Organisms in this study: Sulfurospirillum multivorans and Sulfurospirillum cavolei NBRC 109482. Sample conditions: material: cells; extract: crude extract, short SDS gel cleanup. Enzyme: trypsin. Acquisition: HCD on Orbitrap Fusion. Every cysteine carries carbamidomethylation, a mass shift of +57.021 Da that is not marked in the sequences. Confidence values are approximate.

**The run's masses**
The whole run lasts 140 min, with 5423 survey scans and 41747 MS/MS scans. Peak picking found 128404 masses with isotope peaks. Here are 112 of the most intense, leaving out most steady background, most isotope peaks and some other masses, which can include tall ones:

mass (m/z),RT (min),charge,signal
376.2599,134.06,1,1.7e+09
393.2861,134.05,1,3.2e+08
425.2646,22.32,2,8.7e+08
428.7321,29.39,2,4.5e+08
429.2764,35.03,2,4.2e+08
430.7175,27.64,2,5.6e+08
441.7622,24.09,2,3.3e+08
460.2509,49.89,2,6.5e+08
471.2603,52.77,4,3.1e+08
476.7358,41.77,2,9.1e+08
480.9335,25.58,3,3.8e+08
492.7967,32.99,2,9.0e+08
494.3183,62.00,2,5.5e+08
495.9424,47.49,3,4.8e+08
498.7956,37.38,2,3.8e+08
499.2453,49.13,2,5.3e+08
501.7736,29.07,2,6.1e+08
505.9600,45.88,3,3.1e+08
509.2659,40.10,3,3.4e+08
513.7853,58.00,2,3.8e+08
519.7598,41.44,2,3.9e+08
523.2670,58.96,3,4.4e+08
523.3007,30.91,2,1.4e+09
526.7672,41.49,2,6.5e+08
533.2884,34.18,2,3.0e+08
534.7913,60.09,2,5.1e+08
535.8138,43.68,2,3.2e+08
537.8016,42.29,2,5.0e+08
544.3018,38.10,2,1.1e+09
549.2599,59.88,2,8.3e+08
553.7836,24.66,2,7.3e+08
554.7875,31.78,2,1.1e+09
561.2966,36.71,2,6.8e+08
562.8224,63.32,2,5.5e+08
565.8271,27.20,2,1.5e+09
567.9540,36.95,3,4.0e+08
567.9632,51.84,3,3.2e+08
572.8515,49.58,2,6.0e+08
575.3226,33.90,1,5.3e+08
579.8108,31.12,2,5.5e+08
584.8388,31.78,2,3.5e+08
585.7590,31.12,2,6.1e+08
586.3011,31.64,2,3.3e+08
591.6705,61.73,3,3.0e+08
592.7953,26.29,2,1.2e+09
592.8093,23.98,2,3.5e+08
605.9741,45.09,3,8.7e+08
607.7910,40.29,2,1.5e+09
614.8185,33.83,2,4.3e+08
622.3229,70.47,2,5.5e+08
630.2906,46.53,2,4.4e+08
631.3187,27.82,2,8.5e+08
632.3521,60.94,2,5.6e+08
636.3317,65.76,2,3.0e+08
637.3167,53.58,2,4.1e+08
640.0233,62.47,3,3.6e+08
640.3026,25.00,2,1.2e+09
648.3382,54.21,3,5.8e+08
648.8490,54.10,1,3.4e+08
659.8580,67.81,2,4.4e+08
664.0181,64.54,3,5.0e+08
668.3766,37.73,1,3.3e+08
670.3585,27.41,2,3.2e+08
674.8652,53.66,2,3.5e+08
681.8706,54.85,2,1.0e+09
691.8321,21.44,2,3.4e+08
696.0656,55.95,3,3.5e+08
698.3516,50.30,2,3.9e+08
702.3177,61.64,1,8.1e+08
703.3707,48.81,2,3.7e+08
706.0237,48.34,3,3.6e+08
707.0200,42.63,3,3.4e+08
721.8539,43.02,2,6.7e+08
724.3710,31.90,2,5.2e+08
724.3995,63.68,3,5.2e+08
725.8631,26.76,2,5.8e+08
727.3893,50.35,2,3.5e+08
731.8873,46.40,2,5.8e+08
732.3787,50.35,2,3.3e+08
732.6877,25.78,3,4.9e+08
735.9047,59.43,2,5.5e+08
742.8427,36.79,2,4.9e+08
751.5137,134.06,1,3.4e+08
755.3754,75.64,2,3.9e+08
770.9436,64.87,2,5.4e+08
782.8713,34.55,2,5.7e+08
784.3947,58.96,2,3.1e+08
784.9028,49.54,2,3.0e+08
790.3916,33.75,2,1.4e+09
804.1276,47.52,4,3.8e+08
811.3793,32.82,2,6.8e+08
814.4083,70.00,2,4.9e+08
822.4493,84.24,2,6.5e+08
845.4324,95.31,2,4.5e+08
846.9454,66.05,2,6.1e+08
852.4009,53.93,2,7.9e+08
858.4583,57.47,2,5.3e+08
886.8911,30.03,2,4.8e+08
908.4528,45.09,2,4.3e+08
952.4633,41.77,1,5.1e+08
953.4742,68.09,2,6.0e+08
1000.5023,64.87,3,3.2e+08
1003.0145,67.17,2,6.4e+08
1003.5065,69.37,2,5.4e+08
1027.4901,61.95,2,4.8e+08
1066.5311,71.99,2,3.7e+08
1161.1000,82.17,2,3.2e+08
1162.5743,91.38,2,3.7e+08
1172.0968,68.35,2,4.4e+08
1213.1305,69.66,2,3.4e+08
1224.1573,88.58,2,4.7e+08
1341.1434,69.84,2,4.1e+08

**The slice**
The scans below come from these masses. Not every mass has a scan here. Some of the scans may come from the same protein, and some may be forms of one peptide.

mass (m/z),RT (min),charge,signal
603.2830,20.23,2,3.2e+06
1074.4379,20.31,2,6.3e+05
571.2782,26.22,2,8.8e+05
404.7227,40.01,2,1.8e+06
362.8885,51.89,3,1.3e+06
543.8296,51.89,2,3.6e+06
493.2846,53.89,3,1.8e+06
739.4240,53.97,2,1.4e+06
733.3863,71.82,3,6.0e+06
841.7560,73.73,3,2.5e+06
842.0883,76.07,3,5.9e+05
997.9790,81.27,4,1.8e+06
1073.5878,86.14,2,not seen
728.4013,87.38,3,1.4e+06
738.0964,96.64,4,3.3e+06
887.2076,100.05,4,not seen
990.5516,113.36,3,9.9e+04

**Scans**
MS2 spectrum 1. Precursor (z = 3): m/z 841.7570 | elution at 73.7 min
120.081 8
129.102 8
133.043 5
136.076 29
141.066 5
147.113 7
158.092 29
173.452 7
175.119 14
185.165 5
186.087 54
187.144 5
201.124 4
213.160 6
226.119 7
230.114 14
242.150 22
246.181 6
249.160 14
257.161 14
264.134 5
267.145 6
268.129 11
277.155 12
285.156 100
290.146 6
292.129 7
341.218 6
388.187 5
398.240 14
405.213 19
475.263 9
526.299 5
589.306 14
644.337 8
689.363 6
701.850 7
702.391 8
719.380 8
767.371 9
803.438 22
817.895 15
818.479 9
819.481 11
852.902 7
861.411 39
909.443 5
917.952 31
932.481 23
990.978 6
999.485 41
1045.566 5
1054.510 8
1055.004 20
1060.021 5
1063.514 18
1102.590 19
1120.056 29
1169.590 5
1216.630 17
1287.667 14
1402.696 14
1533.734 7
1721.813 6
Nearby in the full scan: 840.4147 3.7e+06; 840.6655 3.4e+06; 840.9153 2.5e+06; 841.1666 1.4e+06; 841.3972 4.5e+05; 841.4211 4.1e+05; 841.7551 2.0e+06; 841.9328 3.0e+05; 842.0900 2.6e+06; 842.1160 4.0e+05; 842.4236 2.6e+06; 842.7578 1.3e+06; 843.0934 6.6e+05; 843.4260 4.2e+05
What it could be:
- NAVLQYLSTMDANGLETLNGKDR, probability 0.99
From: Flagellar protein FliL (SMUL_3292, A0AA86DZL0)
Ions assigned: imm(Y) 136.076; a2 158.092; y1 175.119; VL-CO internal 185.165; b2 186.087; LS internal 201.124; VL internal 213.160; LQ internal 242.150; YL-CO internal 249.160; a3 257.161; QY-CO internal 264.134; b3-H2O 267.145; b3-NH3 268.129; YL internal 277.155; b3 285.156; y2 290.146; QY internal 292.129; VLQ internal 341.218; b4 398.240; LQY internal 405.213; y4 475.263; b5 526.299; y5 589.306; y12 2+ 644.337; b6 689.363; y13 2+ 701.850; y6 702.391; y14 2+ 767.371; y7 803.438; y15 2+ 817.895; y16-NH3 2+ 852.902; y16 2+ 861.411; y17-NH3 2+ 909.443; y17 2+ 917.952; y8 932.481; y18-NH3 2+ 990.978; y18 2+ 999.485; y9 1045.566; y19-H2O 2+ 1054.510; y19-NH3 2+ 1055.004; y19 2+ 1063.514; y10 1102.590; y20 2+ 1120.056; y21 2+ 1169.590; y11 1216.630; y12 1287.667; y13 1402.696; y14 1533.734; y16 1721.813

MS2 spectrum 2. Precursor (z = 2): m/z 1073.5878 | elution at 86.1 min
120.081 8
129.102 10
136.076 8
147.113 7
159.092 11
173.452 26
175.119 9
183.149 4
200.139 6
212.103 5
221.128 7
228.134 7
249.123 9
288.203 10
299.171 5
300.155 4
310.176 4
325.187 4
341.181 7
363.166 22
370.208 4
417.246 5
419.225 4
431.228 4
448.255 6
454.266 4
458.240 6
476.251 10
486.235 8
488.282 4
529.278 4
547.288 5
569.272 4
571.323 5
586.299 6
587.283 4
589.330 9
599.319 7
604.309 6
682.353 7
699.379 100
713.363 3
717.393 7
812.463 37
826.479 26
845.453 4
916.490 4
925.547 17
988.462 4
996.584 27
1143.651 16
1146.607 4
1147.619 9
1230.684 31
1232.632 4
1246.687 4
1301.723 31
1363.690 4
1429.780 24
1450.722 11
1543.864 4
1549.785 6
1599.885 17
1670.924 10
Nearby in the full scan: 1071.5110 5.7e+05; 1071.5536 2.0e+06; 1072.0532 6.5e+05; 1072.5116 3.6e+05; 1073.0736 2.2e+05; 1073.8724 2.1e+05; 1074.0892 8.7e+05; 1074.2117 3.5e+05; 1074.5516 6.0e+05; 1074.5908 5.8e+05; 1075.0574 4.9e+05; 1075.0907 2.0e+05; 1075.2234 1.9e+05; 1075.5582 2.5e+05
What it could be:
- TFNIAGLQASFAIIPNAELR, probability 0.99
From: cysteine-S-conjugate beta-lyase (SMUL_2060, A0AA86DZX9)
Ions assigned: imm(F) 120.081; y1 175.119; NI-CO internal 200.139; PN internal 212.103; a2 221.128; NI internal 228.134; b2 249.123; y2 288.203; NIA internal 299.171; IPN internal 325.187; b3 363.166; AGLQ internal 370.208; y3 417.246; a4 448.255; b4-H2O 458.240; b4 476.251; y4 488.282; b5-H2O 529.278; b5 547.288; b6-H2O 586.299; b6-NH3 587.283; b6 604.309; y6-NH3 682.353; y6 699.379; b7 717.393; y7 812.463; b8 845.453; b9 916.490; y8 925.547; y9 996.584; y10 1143.651; y11 1230.684; y12 1301.723; y13 1429.780; y15 1599.885; y16 1670.924
Further peaks fit a co-eluting peptide: LGEWLVSMTDNSLIAVNASK (2+), giving y1 147.113; b3 300.155; y4 419.225; b4 486.235; y6 589.330; b5 599.319; y13 1363.690; y14 1450.722; y15 1549.785

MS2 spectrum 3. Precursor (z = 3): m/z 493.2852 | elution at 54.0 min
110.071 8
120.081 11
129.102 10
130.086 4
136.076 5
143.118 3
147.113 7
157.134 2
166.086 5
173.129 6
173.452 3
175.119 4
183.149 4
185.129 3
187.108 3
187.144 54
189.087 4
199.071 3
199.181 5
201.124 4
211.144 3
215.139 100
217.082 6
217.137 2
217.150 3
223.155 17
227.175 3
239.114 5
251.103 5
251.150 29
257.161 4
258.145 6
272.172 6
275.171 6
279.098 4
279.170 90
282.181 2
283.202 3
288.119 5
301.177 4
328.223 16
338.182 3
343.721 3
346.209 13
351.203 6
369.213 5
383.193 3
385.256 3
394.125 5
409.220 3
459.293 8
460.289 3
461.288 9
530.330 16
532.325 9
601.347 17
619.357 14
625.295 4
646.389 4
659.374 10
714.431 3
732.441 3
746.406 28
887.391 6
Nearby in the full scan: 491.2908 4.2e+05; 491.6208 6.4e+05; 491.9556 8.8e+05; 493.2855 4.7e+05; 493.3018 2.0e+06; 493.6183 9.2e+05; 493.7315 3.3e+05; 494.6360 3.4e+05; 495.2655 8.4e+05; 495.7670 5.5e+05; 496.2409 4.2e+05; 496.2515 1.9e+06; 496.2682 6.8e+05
What it could be:
- HIPIASLSEALAQK, probability 0.99
From: cysteine-S-conjugate beta-lyase (SMUL_2060, A0AA86DZX9)
Ions assigned: imm(H) 110.071; y1-H2O 129.102; y1-NH3 130.086; y1 147.113; a2 223.155; b2 251.150; y2-H2O 257.161; y2-NH3 258.145; y2 275.171; PIA internal 282.181; SEA internal 288.119; b6-H2O 2+ 301.177; y3 346.209; PIAS internal 369.213; y4 459.293; b4 461.288; y5 530.330; b5 532.325; b6-H2O 601.347; b6 619.357; y6 659.374; b7-H2O 714.431; b7 732.441; y7 746.406

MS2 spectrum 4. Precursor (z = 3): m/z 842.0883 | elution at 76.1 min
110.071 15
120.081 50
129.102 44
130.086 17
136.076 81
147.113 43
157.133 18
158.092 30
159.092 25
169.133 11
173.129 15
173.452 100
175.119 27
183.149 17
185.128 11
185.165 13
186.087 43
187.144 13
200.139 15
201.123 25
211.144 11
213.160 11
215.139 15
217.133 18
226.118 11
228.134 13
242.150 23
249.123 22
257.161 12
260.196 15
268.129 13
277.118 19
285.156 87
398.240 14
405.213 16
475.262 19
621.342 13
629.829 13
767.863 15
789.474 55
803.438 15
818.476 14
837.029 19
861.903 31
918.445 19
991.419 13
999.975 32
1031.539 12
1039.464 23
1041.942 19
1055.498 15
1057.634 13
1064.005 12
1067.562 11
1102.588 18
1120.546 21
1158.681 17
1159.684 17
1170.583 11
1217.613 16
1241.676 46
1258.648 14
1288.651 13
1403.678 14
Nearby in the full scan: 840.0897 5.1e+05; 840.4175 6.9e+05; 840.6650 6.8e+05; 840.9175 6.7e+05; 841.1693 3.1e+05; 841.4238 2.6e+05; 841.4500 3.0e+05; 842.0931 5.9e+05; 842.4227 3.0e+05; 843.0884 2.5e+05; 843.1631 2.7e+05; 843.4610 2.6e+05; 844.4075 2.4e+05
Against scan 1, the neutral mass is about 0.99 Da heavier. The peaks in common include that scan's b2, b3, b4, y1, y4, y7 and y10. Moved by the same mass, divided by the ion's charge: that scan's y11 to 1217.613, y12 to 1288.651, y13 to 1403.678, y14 2+ to 767.863, y16 2+ to 861.903.
What it could be:
- NAVLQYLSTMDAN(deam)GLETLNGKDR, probability 0.90
From: Flagellar protein FliL (SMUL_3292, A0AA86DZL0)
Ions assigned: imm(Y) 136.076; a2 158.092; y1 175.119; b2 186.087; a3 257.161; b3-NH3 268.129; b3 285.156; b4 398.240; LQY internal 405.213; y4 475.262; y14 2+ 767.863; y7 803.438; y16 2+ 861.903; y17 2+ 918.445; y18 2+ 999.975; y19-NH3 2+ 1055.498; y19 2+ 1064.005; y10 1102.588; y20 2+ 1120.546; y11 1217.613; y12 1288.651; y13 1403.678

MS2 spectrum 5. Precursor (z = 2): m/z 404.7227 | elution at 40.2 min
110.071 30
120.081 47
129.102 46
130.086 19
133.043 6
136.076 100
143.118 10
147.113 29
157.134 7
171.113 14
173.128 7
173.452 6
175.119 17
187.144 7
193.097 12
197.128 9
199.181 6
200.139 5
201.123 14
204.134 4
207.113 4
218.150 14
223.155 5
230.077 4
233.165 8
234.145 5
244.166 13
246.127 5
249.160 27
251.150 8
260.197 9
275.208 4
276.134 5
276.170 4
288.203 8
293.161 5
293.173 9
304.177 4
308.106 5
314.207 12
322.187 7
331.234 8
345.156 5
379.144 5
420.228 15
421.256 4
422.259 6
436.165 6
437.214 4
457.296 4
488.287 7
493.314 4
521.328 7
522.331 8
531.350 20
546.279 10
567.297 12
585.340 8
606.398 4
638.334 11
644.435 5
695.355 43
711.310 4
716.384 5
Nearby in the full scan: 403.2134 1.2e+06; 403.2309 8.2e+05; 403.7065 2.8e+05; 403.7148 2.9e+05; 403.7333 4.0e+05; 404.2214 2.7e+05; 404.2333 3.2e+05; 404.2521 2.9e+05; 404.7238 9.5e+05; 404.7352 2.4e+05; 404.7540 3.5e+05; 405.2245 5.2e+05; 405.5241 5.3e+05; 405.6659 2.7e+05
What it could be:
- LGAFCLK, probability 0.99
From: cysteine-S-conjugate beta-lyase (SMUL_2060, A0AA86DZX9)
Ions assigned: imm(F) 120.081; y1-H2O 129.102; y1-NH3 130.086; imm(C(cam)) 133.043; a2 143.118; y1 147.113; b2 171.113; y2 260.197; GAF internal 276.134; AFC internal 379.144; y3 420.228; GAFC internal 436.165; y4 567.297; y5 638.334; y6 695.355

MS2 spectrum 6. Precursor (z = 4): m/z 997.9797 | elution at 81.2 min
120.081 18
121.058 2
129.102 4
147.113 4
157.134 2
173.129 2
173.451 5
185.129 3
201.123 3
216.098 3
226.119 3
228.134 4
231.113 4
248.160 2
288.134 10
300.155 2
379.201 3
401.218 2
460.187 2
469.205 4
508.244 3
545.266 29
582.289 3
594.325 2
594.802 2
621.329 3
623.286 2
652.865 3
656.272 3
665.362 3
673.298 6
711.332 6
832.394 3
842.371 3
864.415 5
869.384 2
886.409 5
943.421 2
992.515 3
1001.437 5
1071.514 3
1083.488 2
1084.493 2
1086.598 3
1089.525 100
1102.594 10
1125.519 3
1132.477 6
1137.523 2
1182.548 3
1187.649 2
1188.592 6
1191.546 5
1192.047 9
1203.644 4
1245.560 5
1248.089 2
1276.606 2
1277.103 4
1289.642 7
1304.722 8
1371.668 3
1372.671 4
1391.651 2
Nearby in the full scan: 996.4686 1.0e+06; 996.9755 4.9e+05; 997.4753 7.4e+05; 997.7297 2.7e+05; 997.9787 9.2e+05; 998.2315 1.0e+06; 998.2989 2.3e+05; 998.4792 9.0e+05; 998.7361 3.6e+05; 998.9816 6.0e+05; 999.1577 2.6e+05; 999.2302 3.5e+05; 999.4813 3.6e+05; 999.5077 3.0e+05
What it could be: no peptide assigned

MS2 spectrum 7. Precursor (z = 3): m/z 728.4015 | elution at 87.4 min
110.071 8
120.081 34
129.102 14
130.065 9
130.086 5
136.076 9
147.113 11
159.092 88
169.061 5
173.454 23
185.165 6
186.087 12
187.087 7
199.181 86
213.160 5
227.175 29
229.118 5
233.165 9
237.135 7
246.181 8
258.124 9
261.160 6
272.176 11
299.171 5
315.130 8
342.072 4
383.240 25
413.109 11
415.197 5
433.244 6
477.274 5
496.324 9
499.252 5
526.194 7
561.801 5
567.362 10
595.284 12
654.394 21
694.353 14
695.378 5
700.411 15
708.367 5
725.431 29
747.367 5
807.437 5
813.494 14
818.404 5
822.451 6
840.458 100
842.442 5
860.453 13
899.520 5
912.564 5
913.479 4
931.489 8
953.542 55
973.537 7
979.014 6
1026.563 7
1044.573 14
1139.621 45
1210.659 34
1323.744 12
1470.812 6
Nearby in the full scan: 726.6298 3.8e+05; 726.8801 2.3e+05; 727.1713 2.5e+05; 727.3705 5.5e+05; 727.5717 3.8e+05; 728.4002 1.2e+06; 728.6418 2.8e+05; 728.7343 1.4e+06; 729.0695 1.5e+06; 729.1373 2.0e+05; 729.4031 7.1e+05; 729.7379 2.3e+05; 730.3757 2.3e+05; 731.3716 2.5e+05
What it could be:
- LLGQEATFLAWIDASALHVK, probability 0.99
From: cysteine-S-conjugate beta-lyase (SMUL_2060, A0AA86DZX9)
Ions assigned: imm(H) 110.071; imm(F) 120.081; y1-H2O 129.102; y1-NH3 130.086; y1 147.113; imm(W) 159.092; GQ internal 186.087; a2 199.181; b2 227.175; ID internal 229.118; FL-CO internal 233.165; HV internal 237.135; y2 246.181; AW internal 258.124; FL internal 261.160; LGQ internal 299.171; GQE internal 315.130; y3 383.240; WID internal 415.197; ATFL internal 433.244; y9 2+ 477.274; y4 496.324; y10-NH3 2+ 561.801; y5 567.362; y6 654.394; b7-H2O 695.378; y7 725.431; y8-H2O 822.451; y8 840.458; b8-H2O 842.442; b8 860.453; y9 953.542; b9 973.537; y18 2+ 979.014; b10-H2O 1026.563; b10 1044.573; y10 1139.621; y11 1210.659; y12 1323.744; y13 1470.812

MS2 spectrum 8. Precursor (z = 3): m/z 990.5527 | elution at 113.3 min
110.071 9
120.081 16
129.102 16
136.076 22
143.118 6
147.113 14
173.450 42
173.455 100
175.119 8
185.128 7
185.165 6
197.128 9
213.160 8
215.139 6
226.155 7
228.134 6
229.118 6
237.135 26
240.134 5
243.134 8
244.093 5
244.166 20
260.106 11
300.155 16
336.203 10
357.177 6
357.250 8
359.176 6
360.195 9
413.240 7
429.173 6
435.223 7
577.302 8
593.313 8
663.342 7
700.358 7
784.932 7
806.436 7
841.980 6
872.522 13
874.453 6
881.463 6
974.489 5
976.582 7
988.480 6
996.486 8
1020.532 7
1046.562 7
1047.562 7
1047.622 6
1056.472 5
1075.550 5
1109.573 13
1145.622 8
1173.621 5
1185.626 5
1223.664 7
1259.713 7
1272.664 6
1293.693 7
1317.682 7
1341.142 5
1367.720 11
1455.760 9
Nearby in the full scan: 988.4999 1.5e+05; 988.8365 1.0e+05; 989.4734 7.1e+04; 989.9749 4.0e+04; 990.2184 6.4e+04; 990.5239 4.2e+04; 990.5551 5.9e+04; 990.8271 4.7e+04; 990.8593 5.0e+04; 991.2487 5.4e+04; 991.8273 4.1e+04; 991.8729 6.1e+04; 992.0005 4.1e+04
What it could be: no peptide assigned

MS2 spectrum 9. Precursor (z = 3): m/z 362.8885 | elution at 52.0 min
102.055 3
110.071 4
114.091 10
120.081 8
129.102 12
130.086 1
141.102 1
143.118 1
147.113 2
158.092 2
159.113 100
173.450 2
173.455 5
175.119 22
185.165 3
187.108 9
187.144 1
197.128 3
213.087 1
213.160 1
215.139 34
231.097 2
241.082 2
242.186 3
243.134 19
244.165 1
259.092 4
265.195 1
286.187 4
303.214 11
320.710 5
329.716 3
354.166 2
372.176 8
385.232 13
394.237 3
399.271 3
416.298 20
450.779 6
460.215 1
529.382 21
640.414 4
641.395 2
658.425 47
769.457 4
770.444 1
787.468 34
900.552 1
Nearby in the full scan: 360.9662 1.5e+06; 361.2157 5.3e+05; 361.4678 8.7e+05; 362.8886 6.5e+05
What it could be:
- SVLEEILKR, probability 0.99
From: cysteine-S-conjugate beta-lyase (SMUL_2060, A0AA86DZX9)
Ions assigned: imm(E) 102.055; y1-NH3 158.092; a2 159.113; y1 175.119; VL-CO internal 185.165; b2 187.108; VL internal 213.160; LE-CO internal 215.139; EE-CO internal 231.097; EE-H2O internal 241.082; LK internal 242.186; LE internal 243.134; EE internal 259.092; y4 2+ 265.195; y2-NH3 286.187; y2 303.214; y5-H2O 2+ 320.710; y5 2+ 329.716; LEE-H2O internal 354.166; LEE internal 372.176; y6-H2O 2+ 385.232; y6 2+ 394.237; y3-NH3 399.271; y3 416.298; y7 2+ 450.779; y4 529.382; y5-H2O 640.414; y5-NH3 641.395; y5 658.425; y6-H2O 769.457; y6-NH3 770.444; y6 787.468; y7 900.552

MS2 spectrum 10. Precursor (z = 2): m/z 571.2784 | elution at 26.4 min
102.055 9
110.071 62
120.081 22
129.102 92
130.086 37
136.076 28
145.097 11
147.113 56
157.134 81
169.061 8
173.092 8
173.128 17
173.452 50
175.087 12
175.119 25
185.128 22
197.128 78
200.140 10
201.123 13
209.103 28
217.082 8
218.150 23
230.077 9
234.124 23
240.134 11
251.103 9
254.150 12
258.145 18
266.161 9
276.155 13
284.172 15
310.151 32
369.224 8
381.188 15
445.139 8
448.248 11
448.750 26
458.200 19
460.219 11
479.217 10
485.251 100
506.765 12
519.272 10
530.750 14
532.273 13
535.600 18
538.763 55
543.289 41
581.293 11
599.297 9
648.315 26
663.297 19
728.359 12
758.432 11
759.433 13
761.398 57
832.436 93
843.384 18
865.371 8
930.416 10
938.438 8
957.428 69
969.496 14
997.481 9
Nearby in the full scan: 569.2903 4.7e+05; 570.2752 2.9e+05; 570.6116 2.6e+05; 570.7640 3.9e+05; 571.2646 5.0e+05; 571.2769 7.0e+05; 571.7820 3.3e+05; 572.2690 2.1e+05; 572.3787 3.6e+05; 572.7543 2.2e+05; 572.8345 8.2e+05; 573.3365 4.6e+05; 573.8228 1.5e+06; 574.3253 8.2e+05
What it could be: none found

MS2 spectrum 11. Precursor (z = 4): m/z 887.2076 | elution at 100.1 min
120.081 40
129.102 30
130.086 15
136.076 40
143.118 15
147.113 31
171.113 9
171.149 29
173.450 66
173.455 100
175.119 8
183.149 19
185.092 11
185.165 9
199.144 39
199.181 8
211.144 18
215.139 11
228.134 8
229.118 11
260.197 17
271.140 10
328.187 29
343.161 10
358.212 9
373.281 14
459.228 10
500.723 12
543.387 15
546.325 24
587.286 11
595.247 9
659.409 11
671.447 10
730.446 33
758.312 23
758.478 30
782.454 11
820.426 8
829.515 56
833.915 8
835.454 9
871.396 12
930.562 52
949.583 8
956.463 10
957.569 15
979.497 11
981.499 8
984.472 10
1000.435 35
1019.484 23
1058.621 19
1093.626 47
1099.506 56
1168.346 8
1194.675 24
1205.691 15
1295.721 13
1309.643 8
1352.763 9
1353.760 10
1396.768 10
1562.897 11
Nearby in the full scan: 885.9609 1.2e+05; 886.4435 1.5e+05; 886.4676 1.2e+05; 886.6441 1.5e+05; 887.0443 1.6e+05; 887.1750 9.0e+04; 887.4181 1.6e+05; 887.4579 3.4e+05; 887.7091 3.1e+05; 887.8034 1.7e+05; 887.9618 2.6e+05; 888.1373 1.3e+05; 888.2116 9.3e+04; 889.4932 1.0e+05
What it could be: unassigned

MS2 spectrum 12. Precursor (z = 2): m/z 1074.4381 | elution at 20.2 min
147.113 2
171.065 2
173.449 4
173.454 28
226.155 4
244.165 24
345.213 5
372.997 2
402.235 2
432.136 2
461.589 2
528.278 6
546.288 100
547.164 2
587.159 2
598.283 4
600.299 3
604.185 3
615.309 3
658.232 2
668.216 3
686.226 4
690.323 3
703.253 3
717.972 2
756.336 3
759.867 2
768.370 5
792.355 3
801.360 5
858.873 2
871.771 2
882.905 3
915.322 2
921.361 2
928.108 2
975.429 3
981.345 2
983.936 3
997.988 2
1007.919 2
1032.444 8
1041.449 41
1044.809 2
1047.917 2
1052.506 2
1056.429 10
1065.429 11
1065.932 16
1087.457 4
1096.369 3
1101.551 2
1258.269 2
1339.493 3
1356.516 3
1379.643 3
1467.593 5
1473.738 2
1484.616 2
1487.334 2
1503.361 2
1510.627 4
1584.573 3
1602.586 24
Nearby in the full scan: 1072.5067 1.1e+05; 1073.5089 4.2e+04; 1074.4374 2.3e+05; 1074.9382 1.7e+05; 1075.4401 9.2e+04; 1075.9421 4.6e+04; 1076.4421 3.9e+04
What it could be: unassigned

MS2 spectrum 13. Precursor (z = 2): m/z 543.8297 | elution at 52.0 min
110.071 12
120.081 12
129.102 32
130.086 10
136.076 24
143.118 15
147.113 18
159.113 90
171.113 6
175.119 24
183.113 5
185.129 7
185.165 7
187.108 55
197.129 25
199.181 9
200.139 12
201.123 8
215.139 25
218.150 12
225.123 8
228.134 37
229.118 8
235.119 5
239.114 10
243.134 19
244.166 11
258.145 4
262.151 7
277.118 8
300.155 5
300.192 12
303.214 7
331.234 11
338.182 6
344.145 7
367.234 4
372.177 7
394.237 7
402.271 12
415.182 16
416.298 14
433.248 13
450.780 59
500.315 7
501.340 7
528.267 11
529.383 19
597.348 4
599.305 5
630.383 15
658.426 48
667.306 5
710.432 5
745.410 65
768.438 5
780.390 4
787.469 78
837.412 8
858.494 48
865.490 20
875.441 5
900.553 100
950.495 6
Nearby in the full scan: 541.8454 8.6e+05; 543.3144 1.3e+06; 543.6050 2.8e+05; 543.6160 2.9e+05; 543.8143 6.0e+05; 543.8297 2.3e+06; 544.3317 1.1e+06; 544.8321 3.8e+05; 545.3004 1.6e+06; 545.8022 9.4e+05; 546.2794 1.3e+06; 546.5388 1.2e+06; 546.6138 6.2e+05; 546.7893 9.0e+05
The same neutral mass as scan 9, in a different charge state and at about the same time. The peaks in common include scan 9's y2, y3, y4, y5, y6, y6 2+, y7 and y7 2+.
What it could be:
- SVLEEILKR, probability 0.99
From: cysteine-S-conjugate beta-lyase (SMUL_2060, A0AA86DZX9)
Ions assigned: a2 159.113; y1 175.119; b2 187.108; LE-CO internal 215.139; LE-H2O internal 225.123; LE internal 243.134; b3 300.192; y2 303.214; LEE internal 372.177; y6 2+ 394.237; y3 416.298; y7 2+ 450.780; y8 2+ 500.315; y4 529.383; y5 658.426; y6 787.469; y7 900.553
Further peaks fit a co-eluting peptide: GGIIDEVALAK (2+), giving y1 147.113; y2 218.150; b3 228.134; y3 331.234; y4 402.271; y5 501.340; y6 630.383; y7 745.410; y8 858.494

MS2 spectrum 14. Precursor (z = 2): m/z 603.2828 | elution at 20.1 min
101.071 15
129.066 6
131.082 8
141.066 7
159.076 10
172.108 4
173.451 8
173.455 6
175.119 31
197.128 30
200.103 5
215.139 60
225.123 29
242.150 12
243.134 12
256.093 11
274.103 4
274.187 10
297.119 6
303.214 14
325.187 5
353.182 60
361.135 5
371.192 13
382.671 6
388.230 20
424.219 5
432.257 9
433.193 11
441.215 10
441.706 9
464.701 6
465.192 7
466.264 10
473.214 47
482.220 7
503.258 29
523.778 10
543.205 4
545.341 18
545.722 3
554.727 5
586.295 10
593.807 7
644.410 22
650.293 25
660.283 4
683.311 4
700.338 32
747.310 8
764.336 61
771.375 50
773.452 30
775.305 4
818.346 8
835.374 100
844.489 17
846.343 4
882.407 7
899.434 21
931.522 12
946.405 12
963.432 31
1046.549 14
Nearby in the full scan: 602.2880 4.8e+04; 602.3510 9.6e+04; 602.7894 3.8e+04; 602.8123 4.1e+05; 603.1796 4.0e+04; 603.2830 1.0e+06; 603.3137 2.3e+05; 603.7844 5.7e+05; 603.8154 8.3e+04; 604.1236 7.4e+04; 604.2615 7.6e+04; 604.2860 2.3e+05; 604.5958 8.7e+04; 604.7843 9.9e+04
What it could be:
- ELQANM(ox)DNVR, probability 0.99
From: Flagellar protein FliL (SMUL_3292, A0AA86DZL0)
Ions assigned: imm(Q) 101.071; QA-CO internal 172.108; y1 175.119; QA internal 200.103; a2 215.139; b2-H2O 225.123; LQ internal 242.150; b2 243.134; y2 274.187; b3-H2O 353.182; b3 371.192; y6 2+ 382.671; y3 388.230; b4-H2O 424.219; y8-H2O 2+ 473.214; y8 2+ 482.220; y4 503.258; y5-CH4SO 586.295; y5 650.293; y6-CH4SO 700.338; y6-NH3 747.310; y6 764.336; y7-CH4SO 771.375; y7 835.374; y8-CH4SO 899.434; y8-NH3 946.405; y8 963.432
Further peaks fit a co-eluting peptide: GTDSAEVIEKR (2+), giving b2 159.076; b3 274.103; y2 303.214; b4 361.135; y3 432.257; y4 545.341; y5 644.410; b7 660.283; y6 773.452; y7 844.489; y8 931.522; y9 1046.549

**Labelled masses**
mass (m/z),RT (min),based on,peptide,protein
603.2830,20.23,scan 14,ELQANM(ox)DNVR,Flagellar protein FliL (A0AA86DZL0)
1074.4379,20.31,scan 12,unknown,-
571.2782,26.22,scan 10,unknown,-
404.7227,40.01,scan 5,LGAFCLK,cysteine-S-conjugate beta-lyase (A0AA86DZX9)
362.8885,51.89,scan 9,SVLEEILKR,cysteine-S-conjugate beta-lyase (A0AA86DZX9)
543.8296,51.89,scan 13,SVLEEILKR,cysteine-S-conjugate beta-lyase (A0AA86DZX9)
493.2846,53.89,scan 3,HIPIASLSEALAQK,cysteine-S-conjugate beta-lyase (A0AA86DZX9)
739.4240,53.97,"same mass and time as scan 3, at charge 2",HIPIASLSEALAQK,cysteine-S-conjugate beta-lyase (A0AA86DZX9)
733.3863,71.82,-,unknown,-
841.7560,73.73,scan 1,NAVLQYLSTMDANGLETLNGKDR,Flagellar protein FliL (A0AA86DZL0)
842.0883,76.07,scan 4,NAVLQYLSTMDAN(deam)GLETLNGKDR,Flagellar protein FliL (A0AA86DZL0)
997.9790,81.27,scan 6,unknown,-
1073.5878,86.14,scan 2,TFNIAGLQASFAIIPNAELR,cysteine-S-conjugate beta-lyase (A0AA86DZX9)
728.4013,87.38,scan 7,LLGQEATFLAWIDASALHVK,cysteine-S-conjugate beta-lyase (A0AA86DZX9)
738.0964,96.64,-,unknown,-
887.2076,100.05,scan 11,unknown,-
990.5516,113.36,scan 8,unknown,-

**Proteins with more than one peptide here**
- Scans 1, 4 and 14: 2 peptides of Flagellar protein FliL (SMUL_3292, A0AA86DZL0). These scans cover residues 89-121 of its 150 residues.
- Scans 2, 3, 5, 7, 9 and 13: 5 peptides of cysteine-S-conjugate beta-lyase (SMUL_2060, A0AA86DZX9). These scans cover residues 179-185, 207-220, 230-249, 308-327 and 361-369 of its 379 residues.